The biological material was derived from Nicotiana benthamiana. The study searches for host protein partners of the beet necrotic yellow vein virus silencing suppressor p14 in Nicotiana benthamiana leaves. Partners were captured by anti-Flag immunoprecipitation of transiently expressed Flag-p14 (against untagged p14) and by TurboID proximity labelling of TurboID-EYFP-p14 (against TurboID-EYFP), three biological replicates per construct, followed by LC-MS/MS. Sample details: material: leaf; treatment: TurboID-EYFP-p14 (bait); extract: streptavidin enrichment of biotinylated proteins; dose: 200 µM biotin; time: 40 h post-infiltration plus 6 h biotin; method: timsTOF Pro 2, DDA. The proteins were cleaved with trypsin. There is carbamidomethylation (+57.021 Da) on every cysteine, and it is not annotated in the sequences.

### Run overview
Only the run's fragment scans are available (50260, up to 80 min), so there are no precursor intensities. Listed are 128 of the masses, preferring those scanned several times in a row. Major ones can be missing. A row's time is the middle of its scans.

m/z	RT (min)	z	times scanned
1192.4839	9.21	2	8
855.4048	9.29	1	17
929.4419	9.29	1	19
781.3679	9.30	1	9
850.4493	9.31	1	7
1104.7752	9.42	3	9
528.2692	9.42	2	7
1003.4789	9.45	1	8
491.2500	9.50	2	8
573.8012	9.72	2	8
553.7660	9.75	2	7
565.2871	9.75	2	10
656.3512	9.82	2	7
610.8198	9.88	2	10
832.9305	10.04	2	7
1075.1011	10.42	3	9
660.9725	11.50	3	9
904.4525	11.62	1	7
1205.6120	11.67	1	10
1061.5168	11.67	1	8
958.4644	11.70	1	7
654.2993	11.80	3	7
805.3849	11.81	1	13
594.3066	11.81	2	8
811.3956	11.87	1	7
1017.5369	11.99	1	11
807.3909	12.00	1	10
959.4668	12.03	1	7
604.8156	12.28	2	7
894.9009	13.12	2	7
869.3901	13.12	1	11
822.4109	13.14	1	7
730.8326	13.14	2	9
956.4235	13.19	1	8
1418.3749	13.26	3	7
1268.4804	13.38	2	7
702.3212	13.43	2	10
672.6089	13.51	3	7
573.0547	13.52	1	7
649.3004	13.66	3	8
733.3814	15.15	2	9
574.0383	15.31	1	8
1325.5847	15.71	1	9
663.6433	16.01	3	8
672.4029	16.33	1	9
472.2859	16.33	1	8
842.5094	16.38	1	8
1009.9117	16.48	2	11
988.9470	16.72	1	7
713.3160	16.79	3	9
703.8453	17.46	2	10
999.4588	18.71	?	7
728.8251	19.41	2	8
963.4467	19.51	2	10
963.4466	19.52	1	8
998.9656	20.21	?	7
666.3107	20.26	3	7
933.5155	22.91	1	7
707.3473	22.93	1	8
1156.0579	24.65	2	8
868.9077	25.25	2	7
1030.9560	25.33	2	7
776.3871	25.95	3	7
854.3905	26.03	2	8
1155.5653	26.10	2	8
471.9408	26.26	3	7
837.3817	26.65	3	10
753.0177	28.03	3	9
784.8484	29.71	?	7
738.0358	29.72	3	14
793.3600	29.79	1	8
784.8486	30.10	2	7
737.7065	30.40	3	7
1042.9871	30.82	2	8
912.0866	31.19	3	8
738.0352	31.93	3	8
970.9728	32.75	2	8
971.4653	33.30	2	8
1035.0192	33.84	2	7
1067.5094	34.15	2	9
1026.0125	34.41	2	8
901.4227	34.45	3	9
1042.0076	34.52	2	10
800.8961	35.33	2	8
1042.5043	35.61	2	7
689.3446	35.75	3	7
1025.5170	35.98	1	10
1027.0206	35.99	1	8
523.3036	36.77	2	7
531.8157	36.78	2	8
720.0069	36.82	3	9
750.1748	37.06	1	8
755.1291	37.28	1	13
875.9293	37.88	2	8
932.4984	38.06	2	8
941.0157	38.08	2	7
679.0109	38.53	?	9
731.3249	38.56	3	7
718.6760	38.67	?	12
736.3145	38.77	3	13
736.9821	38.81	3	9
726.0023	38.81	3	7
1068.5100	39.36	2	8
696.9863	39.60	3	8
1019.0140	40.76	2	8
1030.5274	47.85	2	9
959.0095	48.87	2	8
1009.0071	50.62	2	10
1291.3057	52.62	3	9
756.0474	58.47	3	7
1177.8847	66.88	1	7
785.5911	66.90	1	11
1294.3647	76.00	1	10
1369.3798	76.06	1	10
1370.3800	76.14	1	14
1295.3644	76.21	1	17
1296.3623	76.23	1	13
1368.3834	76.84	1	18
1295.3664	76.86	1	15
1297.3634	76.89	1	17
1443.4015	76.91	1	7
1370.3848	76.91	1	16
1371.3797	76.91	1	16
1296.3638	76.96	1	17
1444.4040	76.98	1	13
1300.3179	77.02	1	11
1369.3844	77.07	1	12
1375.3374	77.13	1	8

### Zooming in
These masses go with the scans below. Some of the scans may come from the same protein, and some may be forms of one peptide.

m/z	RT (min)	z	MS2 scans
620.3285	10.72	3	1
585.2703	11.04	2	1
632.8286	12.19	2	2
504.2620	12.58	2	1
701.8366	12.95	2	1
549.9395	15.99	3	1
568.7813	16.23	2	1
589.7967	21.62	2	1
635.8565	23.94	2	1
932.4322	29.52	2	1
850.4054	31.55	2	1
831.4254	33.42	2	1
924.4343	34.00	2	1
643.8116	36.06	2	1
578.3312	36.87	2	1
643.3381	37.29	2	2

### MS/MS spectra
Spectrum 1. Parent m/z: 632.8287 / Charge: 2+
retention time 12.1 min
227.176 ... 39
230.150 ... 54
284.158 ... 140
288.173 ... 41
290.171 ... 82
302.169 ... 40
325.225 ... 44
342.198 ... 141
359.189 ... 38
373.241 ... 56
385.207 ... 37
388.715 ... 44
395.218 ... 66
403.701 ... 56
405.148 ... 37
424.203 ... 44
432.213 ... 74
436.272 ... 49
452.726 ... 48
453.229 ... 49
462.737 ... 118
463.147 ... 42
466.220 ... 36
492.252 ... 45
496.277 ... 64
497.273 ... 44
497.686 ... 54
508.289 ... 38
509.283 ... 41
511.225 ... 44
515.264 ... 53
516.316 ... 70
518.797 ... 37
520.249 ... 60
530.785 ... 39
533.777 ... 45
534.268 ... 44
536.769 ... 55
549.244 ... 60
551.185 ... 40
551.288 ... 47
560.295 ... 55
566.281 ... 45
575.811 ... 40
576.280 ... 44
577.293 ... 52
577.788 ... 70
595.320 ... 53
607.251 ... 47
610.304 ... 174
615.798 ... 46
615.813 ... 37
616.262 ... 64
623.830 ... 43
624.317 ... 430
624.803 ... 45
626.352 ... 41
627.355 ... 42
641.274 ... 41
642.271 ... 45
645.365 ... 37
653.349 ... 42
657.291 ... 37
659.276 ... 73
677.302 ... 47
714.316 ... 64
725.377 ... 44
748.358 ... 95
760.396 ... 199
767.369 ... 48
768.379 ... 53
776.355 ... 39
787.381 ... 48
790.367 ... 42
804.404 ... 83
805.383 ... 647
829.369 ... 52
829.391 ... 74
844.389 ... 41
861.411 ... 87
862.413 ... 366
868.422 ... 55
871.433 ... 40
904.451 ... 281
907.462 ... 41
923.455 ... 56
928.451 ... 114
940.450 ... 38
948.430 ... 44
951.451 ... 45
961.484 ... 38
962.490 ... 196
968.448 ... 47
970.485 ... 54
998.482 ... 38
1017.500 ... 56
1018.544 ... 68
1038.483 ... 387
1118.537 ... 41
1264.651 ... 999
Sequence: LLDYDENVRK
Probability correct: 0.99
From: Sister chromatid cohesion protein PDS5 homolog B isoform X1 (LOC104231552, A0A1U7WZM7, Nicotiana sylvestris)
Identified fragments: 1264.651 is precursor, 624.317 is precursor-NH3^2, 1038.483 is y8, 760.396 is y6, 342.198 is b3, 516.316 is y4, 923.455 is y7, 453.229 is y7-H2O^2, 511.225 is y8-NH3^2, 576.280 is y9^2, 623.830 is precursor-H2O^2, 627.355 is y5-H2O, 1118.537 is b9, 227.176 is b2, 645.365 is y5

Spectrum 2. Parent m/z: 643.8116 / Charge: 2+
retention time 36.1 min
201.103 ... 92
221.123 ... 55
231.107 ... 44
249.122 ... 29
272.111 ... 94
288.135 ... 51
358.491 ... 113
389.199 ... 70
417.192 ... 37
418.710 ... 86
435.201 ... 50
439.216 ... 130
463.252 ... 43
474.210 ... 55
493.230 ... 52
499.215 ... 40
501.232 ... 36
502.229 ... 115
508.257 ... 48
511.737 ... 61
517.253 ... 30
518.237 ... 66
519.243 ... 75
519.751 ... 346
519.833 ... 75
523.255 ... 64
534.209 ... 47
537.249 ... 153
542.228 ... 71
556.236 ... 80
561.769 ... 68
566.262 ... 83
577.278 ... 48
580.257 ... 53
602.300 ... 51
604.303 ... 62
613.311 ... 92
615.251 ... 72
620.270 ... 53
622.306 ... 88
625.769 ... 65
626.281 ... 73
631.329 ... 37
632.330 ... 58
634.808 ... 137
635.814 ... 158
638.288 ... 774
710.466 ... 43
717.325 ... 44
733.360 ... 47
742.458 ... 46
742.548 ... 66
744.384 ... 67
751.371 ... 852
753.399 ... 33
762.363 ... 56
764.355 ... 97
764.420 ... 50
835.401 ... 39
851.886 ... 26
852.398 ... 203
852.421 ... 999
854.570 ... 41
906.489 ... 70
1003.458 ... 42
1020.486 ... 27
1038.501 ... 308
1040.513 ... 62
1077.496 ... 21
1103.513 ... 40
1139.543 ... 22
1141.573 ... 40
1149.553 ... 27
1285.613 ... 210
Sequence: FTWTIDNFSR
Probability correct: 0.99
From: ubiquitinyl hydrolase 1 (LOC104242015, A0A1U7XTC5, Nicotiana sylvestris)
Identified fragments: 852.421 is y7, 751.371 is y6, 638.288 is y5, 519.751 is y8^2, 1038.501 is y8, 634.808 is precursor-H2O^2, 764.355 is b6, 561.769 is y9-NH3^2, 518.237 is b4-H2O, 523.255 is y4, 620.270 is y5-H2O, 288.135 is int. TW, 435.201 is b3, 733.360 is y6-H2O, 835.401 is y7-NH3, 631.329 is b5-H2O, 417.192 is b3-H2O, 249.122 is b2, 1020.486 is y8-H2O, 1139.543 is y9

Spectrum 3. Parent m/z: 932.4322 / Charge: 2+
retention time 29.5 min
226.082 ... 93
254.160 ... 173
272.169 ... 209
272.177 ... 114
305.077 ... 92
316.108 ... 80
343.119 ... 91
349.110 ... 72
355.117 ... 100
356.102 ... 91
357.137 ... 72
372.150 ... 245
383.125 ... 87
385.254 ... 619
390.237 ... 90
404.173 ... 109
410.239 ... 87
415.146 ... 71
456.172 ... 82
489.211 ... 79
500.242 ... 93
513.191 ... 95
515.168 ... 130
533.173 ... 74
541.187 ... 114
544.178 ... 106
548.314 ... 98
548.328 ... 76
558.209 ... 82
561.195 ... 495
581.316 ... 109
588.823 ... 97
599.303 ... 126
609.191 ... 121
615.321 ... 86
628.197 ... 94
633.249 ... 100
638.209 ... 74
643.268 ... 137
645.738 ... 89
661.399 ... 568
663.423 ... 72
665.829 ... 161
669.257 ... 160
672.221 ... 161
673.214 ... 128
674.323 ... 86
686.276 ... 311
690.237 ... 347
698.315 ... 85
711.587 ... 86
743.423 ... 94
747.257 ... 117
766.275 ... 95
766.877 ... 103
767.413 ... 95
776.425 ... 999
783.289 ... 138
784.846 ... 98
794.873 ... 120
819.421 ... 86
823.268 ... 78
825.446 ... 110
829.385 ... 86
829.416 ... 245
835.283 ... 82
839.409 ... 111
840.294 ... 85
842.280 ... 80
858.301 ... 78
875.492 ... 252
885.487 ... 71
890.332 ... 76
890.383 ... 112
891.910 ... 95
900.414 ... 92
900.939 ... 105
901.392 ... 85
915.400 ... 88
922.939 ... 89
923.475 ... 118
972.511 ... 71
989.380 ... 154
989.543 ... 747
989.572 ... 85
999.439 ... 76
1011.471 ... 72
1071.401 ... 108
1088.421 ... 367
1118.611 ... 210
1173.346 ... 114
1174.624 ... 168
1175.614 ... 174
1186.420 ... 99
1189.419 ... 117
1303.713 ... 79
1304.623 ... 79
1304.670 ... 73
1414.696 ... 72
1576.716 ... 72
Sequence: (ac)-M(ox)QNEEGQNVDLYIPR
Probability correct: 0.99
From: 40S ribosomal protein S21 (LOC104233607, A0A1U7X6M8, Nicotiana sylvestris)
Identified fragments: 776.425 is y6, 989.543 is y8, 385.254 is y3, 661.399 is y5, 561.195 is b4, 1088.421 is b9, 690.237 is b5, 875.492 is y7, 372.150 is int. QNE, 272.169 is y2, 254.160 is y2-H2O, 1174.624 is y10, 672.221 is b5-H2O, 673.214 is b5-NH3, 747.257 is b6, 1071.401 is b9-NH3, 1186.420 is b10-NH3, 548.314 is y4, 390.237 is int. LYI, 829.385 is y14-NH3^2, 1414.696 is y12-H2O, 972.511 is y8-NH3

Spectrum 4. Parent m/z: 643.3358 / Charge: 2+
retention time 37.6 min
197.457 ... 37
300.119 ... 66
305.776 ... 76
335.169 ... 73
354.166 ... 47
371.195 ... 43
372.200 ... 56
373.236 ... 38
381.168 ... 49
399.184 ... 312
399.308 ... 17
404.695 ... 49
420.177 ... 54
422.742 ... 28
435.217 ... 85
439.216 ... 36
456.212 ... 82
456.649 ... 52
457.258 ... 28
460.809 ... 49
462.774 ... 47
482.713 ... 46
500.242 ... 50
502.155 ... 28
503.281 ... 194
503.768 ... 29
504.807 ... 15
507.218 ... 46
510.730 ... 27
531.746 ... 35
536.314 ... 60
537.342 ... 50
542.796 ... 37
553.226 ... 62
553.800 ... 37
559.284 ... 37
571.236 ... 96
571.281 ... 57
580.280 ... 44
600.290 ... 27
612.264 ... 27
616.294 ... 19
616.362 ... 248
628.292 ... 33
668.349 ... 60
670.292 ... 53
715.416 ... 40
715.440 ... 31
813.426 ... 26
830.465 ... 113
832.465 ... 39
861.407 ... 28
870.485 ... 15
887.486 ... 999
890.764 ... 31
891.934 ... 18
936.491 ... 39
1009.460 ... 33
Sequence: (pyro)-QSTVGDVLNEIK
Probability correct: 0.99
From: ubiquitinyl hydrolase 1 (LOC104242015, A0A1U7XTC5, Nicotiana sylvestris)
Identified fragments: 887.486 is y8, 399.184 is b4, 616.362 is y5, 503.281 is y4, 830.465 is y7, 571.236 is b6, 456.212 is b5, 300.119 is b3, 553.226 is b6-H2O, 670.292 is b7, 371.195 is a4, 1009.460 is b10-NH3, 715.440 is y6, 813.426 is y7-NH3

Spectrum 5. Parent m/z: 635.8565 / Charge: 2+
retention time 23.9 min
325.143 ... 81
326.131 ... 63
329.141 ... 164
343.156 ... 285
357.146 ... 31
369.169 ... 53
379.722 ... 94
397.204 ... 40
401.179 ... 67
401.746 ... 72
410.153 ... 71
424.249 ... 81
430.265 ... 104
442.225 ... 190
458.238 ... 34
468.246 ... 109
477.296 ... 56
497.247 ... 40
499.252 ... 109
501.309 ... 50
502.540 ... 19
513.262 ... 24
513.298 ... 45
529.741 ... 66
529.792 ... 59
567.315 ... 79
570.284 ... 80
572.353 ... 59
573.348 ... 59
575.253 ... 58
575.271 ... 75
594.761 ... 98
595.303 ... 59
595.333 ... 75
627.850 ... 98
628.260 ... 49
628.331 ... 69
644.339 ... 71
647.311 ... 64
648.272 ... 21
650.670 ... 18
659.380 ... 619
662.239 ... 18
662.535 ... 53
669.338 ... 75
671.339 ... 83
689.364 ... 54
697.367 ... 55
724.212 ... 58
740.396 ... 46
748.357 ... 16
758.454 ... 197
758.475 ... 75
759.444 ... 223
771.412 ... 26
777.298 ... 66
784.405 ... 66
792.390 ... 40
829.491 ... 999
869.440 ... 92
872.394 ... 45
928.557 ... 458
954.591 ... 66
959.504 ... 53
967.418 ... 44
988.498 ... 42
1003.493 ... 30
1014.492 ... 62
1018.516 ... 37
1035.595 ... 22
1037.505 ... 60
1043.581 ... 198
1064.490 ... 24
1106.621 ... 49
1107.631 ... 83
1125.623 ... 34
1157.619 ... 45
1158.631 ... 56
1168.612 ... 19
Sequence: INDVAVSAALAAR
Probability correct: 0.99
From: Zinc finger protein 622-like (LOC104246368, A0A1U7Y8M7, Nicotiana sylvestris)
Identified fragments: 829.491 is y9, 659.380 is y7, 928.557 is y10, 343.156 is b3, 1043.581 is y11, 758.454 is y8, 442.225 is b4, 329.141 is int. NDV, 379.722 is y8^2, 325.143 is b3-H2O, 326.131 is b3-NH3, 572.353 is y6, 595.303 is b6-NH3, 1158.631 is y12 M+1, 501.309 is y5, 513.298 is y11-H2O^2, 1157.619 is y12, 513.262 is b5

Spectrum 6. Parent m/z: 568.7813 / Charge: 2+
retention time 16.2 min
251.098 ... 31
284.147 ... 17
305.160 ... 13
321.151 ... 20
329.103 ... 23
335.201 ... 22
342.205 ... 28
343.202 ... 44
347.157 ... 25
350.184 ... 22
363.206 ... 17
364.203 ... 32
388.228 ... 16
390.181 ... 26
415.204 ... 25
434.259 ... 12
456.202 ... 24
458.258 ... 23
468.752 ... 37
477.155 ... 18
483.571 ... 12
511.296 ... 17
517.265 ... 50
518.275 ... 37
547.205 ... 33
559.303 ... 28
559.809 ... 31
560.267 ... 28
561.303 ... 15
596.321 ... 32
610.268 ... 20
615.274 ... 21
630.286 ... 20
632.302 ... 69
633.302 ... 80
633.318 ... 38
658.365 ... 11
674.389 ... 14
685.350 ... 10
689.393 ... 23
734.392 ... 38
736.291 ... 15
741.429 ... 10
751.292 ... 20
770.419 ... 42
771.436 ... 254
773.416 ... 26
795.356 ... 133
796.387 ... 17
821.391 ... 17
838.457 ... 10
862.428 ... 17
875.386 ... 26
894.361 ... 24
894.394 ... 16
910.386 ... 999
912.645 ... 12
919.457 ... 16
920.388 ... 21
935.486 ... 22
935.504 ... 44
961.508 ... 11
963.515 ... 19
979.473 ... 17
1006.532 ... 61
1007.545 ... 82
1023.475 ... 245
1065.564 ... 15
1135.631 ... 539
Relative to scan 1, this peptide measures about 128.09 Da lighter. Shared peaks include scan 1's b3. Moved by the same mass: scan 1's y4 to 388.228 (y3 here), y5 to 517.265 (y4 here), y6 to 632.302 (y5 here), y7 to 795.356 (y6 here), y8 to 910.386 (y7 here).
Sequence: LLDYDENVR
Probability correct: 0.99
From: Sister chromatid cohesion protein PDS5 homolog B isoform X1 (LOC104231552, A0A1U7WZM7, Nicotiana sylvestris)
Identified fragments: 910.386 is y7, 1023.475 is y8, 795.356 is y6, 632.302 is y5, 517.265 is y4, 560.267 is precursor-NH3^2, 342.205 is b3, 615.274 is y5-NH3, 388.228 is y3

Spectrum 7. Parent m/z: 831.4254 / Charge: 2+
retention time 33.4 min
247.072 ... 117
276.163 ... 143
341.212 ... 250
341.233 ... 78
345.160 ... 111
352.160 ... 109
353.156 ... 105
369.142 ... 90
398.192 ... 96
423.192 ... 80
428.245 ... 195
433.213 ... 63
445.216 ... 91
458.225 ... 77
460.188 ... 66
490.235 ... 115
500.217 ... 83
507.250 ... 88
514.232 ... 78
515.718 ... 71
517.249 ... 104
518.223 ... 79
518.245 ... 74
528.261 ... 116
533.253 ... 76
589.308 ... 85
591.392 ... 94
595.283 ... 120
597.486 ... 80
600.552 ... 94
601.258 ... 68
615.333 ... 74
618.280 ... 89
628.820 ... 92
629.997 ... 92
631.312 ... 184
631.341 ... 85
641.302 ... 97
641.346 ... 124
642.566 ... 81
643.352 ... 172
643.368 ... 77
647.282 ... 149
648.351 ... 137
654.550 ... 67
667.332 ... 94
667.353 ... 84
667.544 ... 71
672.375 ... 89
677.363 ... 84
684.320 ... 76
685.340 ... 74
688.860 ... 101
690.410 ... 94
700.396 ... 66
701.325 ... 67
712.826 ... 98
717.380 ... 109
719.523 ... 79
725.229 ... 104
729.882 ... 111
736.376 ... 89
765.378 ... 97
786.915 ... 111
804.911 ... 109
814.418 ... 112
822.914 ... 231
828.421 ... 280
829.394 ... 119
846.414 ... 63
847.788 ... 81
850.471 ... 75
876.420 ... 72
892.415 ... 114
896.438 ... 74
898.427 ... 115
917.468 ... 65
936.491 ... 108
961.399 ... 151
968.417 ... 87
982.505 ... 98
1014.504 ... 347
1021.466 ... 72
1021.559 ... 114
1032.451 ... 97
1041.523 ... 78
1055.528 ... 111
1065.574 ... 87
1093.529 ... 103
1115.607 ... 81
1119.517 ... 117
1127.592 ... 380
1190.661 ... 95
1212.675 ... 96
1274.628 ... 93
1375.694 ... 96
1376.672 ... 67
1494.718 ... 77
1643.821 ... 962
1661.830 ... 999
Sequence: QGTTFLSELEQSPPK
Probability correct: 0.90
From: Sister chromatid cohesion protein PDS5 homolog B isoform X1 (LOC104231552, A0A1U7WZM7, Nicotiana sylvestris)
Identified fragments: 1127.592 is y10, 1014.504 is y9, 341.212 is y3, 822.914 is precursor-NH3^2, 428.245 is y4, 631.312 is b6-NH3, 729.882 is y13-H2O^2, 517.249 is b5-H2O, 1375.694 is y12, 667.332 is y6-H2O, 1274.628 is y11, 628.820 is y11-H2O^2, 518.223 is b5-NH3, 685.340 is y6, 846.414 is b8-H2O

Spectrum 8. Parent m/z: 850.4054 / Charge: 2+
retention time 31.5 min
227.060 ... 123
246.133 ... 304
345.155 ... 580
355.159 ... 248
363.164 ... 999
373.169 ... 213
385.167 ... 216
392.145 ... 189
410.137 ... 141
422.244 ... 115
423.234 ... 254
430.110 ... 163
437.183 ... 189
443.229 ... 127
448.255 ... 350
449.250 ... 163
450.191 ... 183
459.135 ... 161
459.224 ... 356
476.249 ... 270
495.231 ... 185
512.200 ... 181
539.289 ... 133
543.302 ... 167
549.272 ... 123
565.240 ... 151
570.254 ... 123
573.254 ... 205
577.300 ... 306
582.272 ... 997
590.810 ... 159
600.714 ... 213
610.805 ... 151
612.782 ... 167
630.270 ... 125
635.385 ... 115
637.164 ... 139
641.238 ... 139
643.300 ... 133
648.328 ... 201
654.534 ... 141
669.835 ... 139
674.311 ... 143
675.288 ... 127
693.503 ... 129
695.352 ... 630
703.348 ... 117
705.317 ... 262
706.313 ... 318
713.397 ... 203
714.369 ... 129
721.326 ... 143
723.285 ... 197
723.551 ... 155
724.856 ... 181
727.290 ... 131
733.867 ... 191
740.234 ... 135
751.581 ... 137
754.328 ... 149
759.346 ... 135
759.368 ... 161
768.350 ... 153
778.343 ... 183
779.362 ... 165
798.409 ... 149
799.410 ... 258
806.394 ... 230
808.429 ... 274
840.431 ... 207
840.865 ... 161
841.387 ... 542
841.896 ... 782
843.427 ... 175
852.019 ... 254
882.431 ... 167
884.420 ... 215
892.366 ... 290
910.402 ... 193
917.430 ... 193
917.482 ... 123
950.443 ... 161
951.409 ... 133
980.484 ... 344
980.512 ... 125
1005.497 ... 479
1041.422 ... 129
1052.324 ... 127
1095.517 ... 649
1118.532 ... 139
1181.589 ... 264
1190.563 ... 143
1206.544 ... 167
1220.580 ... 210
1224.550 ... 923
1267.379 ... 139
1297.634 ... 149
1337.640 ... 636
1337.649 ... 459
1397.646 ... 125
Sequence: FSQIEDGDIICFQK
Probability correct: 0.99
From: ubiquitinyl hydrolase 1 (LOC104242015, A0A1U7XTC5, Nicotiana sylvestris)
Identified fragments: 363.164 is b3, 582.272 is y4, 1224.550 is y10, 841.896 is precursor-NH3^2, 1095.517 is y9, 1337.640 is y11, 695.352 is y5, 345.155 is b3-H2O, 841.387 is precursor-H2O^2, 459.224 is b4-NH3, 448.255 is a4, 980.484 is y8, 892.366 is b8, 808.429 is y6, 476.249 is b4, 612.782 is y10^2, 1206.544 is y10-H2O, 768.350 is y13-NH3^2, 565.240 is y4-NH3, 1118.532 is b10, 422.244 is y3

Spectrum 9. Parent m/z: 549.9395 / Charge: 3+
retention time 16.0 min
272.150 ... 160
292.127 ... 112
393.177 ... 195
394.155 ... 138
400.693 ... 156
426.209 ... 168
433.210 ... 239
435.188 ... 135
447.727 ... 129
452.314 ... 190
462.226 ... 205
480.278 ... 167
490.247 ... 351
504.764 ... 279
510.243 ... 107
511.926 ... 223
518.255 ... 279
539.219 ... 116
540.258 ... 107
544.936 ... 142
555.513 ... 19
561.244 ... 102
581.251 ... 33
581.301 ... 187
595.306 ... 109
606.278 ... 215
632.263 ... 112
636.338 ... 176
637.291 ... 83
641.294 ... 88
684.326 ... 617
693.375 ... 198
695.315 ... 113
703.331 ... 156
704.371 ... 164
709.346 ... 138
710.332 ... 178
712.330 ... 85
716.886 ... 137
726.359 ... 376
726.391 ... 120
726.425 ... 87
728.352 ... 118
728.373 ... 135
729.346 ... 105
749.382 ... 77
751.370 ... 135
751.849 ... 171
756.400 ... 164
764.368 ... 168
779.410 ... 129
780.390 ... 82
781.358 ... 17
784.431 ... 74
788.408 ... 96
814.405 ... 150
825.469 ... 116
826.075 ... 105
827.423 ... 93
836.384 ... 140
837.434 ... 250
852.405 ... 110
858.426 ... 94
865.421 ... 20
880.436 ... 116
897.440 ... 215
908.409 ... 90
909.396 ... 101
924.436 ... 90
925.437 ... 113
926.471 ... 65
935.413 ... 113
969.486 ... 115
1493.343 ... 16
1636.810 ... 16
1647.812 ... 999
Sequence: DHASVQLNVGHLDDK
Probability correct: 0.85
Alternatives: something unlisted (0.15)
From: 40S ribosomal protein S21 (LOC104233607, A0A1U7X6M8, Nicotiana sylvestris)
Identified fragments: 1647.812 is precursor, 684.326 is y6, 490.247 is y4, 433.210 is b8^2, 897.440 is y8, 636.338 is b12^2, 751.370 is b7, 865.421 is b8

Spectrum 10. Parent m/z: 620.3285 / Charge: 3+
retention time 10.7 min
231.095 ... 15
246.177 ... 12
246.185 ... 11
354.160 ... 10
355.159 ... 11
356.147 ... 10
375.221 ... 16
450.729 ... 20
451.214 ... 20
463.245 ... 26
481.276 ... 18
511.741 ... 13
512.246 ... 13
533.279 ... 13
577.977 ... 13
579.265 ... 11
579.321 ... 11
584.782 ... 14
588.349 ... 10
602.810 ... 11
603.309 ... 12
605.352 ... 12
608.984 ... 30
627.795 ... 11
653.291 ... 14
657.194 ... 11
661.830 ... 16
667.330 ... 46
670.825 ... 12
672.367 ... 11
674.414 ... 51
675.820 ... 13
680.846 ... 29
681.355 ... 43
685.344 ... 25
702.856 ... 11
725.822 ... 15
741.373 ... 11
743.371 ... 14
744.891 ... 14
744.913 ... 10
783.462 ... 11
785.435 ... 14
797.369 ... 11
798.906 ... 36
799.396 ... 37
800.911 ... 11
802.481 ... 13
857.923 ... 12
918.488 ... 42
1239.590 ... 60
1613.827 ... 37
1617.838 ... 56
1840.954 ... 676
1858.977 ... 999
Sequence: QLEKGEEKDQSLVEVK
Probability correct: 0.99
From: Sister chromatid cohesion protein PDS5 homolog B isoform X1 (LOC104231552, A0A1U7WZM7, Nicotiana sylvestris)
Identified fragments: 1858.977 is precursor, 1617.838 is y14, 674.414 is y6, 667.330 is b6-H2O, 1613.827 is b14, 798.906 is b14-NH3^2, 680.846 is y12^2, 685.344 is b6, 450.729 is y8-NH3^2, 481.276 is b4-H2O, 375.221 is y3, 785.435 is y7-NH3, 744.891 is y13^2, 584.782 is b10-NH3^2, 802.481 is y7, 627.795 is b11-H2O^2, 246.185 is y2, 797.369 is b7-NH3, 800.911 is y14-NH3^2, 354.160 is b3-NH3

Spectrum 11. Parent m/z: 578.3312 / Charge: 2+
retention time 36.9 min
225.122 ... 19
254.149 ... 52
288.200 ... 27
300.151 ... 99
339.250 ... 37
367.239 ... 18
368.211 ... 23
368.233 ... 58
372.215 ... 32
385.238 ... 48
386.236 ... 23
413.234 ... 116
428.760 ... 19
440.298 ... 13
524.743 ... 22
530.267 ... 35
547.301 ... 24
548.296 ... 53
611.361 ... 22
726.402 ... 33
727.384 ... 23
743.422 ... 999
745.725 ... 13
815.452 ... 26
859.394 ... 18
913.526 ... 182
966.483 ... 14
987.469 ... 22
Sequence: ELGIPVPFQR
Probability correct: 0.90
From: ubiquitinyl hydrolase 1 (LOC104242015, A0A1U7XTC5, Nicotiana sylvestris)
Identified fragments: 743.422 is y6, 913.526 is y8, 413.234 is b4, 300.151 is b3, 530.267 is y4-NH3, 726.402 is y6-NH3, 372.215 is y6^2, 547.301 is y4, 225.122 is b2-H2O, 428.760 is y7^2

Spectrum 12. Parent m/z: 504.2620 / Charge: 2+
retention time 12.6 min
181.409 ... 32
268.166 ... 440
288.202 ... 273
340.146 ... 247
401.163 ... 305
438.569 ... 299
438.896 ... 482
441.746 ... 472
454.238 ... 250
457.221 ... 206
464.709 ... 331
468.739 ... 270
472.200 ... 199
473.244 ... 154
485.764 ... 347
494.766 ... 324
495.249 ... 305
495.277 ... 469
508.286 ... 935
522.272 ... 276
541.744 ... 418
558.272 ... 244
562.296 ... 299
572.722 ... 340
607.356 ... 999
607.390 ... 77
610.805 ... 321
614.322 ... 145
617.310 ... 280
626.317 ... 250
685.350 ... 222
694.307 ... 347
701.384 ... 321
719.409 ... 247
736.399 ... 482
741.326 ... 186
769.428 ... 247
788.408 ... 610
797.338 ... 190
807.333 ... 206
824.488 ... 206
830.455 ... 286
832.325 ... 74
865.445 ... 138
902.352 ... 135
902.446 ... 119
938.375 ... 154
Sequence: AAEEVIYGR
Probability correct: 0.99
From: ATP-dependent zinc metalloprotease FTSH 8, chloroplastic (LOC104224443, A0A1U7W2W7, Nicotiana sylvestris)
Identified fragments: 607.356 is y5, 508.286 is y4, 736.399 is y6, 401.163 is b4, 495.249 is precursor-H2O^2, 468.739 is y8^2, 865.445 is y7

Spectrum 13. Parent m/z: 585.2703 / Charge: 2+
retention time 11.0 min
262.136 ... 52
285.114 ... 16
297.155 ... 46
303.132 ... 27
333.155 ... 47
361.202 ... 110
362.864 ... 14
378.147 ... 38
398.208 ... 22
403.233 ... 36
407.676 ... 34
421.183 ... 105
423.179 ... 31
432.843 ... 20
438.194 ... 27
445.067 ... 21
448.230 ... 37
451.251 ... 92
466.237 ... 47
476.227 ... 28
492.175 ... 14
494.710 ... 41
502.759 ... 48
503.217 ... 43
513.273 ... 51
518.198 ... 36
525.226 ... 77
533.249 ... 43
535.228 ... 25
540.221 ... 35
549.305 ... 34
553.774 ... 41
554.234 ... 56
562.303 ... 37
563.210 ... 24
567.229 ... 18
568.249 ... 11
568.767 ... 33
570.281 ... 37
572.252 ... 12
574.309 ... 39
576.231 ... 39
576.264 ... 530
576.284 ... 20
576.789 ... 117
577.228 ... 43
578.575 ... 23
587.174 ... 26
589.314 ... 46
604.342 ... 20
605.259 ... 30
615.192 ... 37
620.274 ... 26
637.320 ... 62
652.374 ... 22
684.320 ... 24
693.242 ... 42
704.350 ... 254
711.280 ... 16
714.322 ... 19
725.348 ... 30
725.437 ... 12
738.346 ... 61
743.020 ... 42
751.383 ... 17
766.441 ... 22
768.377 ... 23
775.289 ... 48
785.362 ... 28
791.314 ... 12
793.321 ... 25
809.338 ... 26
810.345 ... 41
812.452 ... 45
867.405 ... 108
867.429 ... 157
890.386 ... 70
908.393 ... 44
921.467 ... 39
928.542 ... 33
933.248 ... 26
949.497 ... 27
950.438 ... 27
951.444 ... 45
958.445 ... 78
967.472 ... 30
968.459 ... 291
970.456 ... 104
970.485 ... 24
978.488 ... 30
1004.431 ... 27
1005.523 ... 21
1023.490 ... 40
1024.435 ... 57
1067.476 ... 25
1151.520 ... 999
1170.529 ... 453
Sequence: SNTYDEVVDK
Probability correct: 0.99
From: ubiquitinyl hydrolase 1 (LOC104242015, A0A1U7XTC5, Nicotiana sylvestris)
Identified fragments: 576.264 is precursor-H2O^2, 968.459 is y8, 704.350 is y6, 361.202 is y3, 867.405 is y7, 890.386 is b8-H2O, 262.136 is y2, 589.314 is y5, 951.444 is y8-NH3, 908.393 is b8, 533.249 is y9-NH3^2, 693.242 is b6-NH3, 476.227 is y8-NH3^2, 303.132 is b3, 950.438 is y8-H2O, 809.338 is b7, 563.210 is b5-H2O, 285.114 is b3-H2O, 791.314 is b7-H2O

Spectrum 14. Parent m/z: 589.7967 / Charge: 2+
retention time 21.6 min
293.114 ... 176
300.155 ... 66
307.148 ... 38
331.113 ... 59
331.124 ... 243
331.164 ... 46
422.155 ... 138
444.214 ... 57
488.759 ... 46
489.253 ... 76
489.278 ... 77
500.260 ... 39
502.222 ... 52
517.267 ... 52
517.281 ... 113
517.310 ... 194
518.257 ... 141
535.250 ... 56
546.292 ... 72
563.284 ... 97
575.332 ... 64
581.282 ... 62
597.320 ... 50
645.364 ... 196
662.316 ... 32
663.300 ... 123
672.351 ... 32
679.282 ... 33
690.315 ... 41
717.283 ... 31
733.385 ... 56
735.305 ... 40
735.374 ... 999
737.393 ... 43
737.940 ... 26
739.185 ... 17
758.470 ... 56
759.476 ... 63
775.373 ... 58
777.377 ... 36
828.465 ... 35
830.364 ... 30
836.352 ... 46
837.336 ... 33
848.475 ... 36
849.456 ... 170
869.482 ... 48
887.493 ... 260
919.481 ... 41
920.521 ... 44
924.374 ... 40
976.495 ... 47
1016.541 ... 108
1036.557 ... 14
Sequence: unassigned

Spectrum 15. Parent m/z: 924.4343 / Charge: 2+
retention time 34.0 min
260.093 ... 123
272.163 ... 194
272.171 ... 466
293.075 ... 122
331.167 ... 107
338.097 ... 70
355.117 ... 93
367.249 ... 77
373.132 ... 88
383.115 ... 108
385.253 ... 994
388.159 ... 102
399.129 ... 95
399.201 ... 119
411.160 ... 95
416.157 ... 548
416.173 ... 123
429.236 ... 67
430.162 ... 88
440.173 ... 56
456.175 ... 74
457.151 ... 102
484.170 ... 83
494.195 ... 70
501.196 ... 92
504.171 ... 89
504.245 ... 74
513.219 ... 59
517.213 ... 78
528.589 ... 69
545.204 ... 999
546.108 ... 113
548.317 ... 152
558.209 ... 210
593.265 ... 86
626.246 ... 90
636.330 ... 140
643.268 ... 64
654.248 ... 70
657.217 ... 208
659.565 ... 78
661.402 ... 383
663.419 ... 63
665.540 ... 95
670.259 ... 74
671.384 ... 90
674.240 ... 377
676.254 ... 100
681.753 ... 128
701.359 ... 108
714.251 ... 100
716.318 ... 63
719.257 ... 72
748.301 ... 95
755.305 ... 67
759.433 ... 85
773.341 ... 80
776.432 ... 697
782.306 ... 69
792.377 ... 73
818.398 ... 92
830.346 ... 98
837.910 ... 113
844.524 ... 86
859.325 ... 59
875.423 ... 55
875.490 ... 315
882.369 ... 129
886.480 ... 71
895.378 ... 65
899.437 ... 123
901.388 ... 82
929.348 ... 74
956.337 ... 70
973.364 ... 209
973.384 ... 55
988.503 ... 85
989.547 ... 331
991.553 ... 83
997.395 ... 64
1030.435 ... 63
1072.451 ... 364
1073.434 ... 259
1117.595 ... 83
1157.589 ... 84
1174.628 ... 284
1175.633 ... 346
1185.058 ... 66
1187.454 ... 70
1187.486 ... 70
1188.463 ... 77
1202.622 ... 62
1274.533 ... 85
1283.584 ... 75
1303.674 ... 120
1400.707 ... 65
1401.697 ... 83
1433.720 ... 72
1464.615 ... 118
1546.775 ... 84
Against scan 3, the neutral mass is about 16.00 Da lighter. Shared peaks include scan 3's y2, y3, y4, y5, y6, y7, y8 and y10. Shifted by that mass: that scan's b4 to 545.204, b5 to 674.240.
Sequence: (ac)-MQNEEGQNVDLYIPR
Probability correct: 0.99
From: 40S ribosomal protein S21 (LOC104233607, A0A1U7X6M8, Nicotiana sylvestris)
Identified fragments: 545.204 is b4, 385.253 is y3, 776.432 is y6, 416.157 is b3, 272.171 is y2, 661.402 is y5, 674.240 is b5, 1072.451 is b9, 1175.633 is y10 M+1, 989.547 is y8, 875.490 is y7, 1174.628 is y10, 973.364 is b8, 657.217 is b5-NH3, 548.317 is y4, 1303.674 is y11, 399.201 is int. GQNV, 837.910 is y14^2, 388.159 is a3, 714.251 is b6-NH3, 399.129 is b3-NH3, 501.196 is int. QNEE, 373.132 is int. NEE, 1157.589 is y10-NH3, 1546.775 is y13, 1117.595 is y9, 1188.463 is b10 M+1, 956.337 is b8-NH3, 1187.454 is b10, 859.325 is b7

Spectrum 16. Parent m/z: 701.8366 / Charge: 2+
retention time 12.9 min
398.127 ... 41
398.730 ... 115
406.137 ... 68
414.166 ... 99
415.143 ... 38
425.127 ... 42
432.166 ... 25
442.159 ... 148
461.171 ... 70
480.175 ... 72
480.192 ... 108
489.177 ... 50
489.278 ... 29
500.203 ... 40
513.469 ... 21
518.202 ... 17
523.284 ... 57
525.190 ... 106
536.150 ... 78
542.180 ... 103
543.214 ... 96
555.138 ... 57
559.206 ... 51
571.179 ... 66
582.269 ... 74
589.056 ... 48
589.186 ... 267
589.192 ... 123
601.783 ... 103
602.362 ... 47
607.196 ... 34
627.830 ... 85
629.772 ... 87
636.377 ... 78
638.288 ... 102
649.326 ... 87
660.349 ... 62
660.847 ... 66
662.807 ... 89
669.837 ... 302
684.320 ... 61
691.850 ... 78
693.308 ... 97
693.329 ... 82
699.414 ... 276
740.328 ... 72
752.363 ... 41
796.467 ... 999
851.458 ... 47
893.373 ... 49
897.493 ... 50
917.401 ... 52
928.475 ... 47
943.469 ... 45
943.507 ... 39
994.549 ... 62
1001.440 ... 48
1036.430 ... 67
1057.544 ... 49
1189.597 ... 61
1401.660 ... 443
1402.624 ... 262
Sequence: ETDNM(ox)PPLSQVR
Probability correct: 0.99
From: Sister chromatid cohesion protein PDS5 homolog B isoform X1 (LOC104231552, A0A1U7WZM7, Nicotiana sylvestris)
Identified fragments: 796.467 is y7, 669.837 is precursor-CH4SO^2, 699.414 is y6, 442.159 is b4-H2O, 589.192 is b5-H2O, 523.284 is int. PPLSQ, 1057.544 is y9, 602.362 is y5, 943.507 is y8, 489.278 is y4

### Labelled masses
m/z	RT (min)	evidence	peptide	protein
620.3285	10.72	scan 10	QLEKGEEKDQSLVEVK	Sister chromatid cohesion protein PDS5 homolog B isoform X1 (A0A1U7WZM7)
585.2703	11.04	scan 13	SNTYDEVVDK	ubiquitinyl hydrolase 1 (A0A1U7XTC5)
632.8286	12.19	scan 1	LLDYDENVRK	Sister chromatid cohesion protein PDS5 homolog B isoform X1 (A0A1U7WZM7)
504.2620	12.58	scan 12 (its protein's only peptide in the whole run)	AAEEVIYGR	ATP-dependent zinc metalloprotease FTSH 8, chloroplastic (A0A1U7W2W7) (rests on one peptide)
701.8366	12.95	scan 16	ETDNM(ox)PPLSQVR	Sister chromatid cohesion protein PDS5 homolog B isoform X1 (A0A1U7WZM7)
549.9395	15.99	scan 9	DHASVQLNVGHLDDK	40S ribosomal protein S21 (A0A1U7X6M8)
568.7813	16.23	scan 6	LLDYDENVR	Sister chromatid cohesion protein PDS5 homolog B isoform X1 (A0A1U7WZM7)
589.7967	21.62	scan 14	unknown	-
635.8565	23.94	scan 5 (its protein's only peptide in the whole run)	INDVAVSAALAAR	Zinc finger protein 622-like (A0A1U7Y8M7) (rests on one peptide)
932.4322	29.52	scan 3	(ac)-M(ox)QNEEGQNVDLYIPR	40S ribosomal protein S21 (A0A1U7X6M8)
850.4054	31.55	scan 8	FSQIEDGDIICFQK	ubiquitinyl hydrolase 1 (A0A1U7XTC5)
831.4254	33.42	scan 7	QGTTFLSELEQSPPK	Sister chromatid cohesion protein PDS5 homolog B isoform X1 (A0A1U7WZM7)
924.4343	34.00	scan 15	(ac)-MQNEEGQNVDLYIPR	40S ribosomal protein S21 (A0A1U7X6M8)
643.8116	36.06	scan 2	FTWTIDNFSR	ubiquitinyl hydrolase 1 (A0A1U7XTC5)
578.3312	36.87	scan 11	ELGIPVPFQR	ubiquitinyl hydrolase 1 (A0A1U7XTC5)
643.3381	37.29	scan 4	(pyro)-QSTVGDVLNEIK	ubiquitinyl hydrolase 1 (A0A1U7XTC5)

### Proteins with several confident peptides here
- Scans 1, 6, 7, 10 and 16: 5 peptides of Sister chromatid cohesion protein PDS5 homolog B isoform X1 (LOC104231552, A0A1U7WZM7, Nicotiana sylvestris). These scans cover residues 32-46, 354-363, 1087-1102 and 1457-1468 of its 1664 residues.
- Scans 2, 4, 8, 11 and 13: 5 peptides of ubiquitinyl hydrolase 1 (LOC104242015, A0A1U7XTC5, Nicotiana sylvestris). These scans cover residues 62-71, 621-630, 769-782, 830-839 and 931-942 of its 1123 residues.
- Scans 3, 9 and 15: 2 peptides of 40S ribosomal protein S21 (LOC104233607, A0A1U7X6M8, Nicotiana sylvestris). These scans cover residues 1-15 and 28-42 of its 83 residues.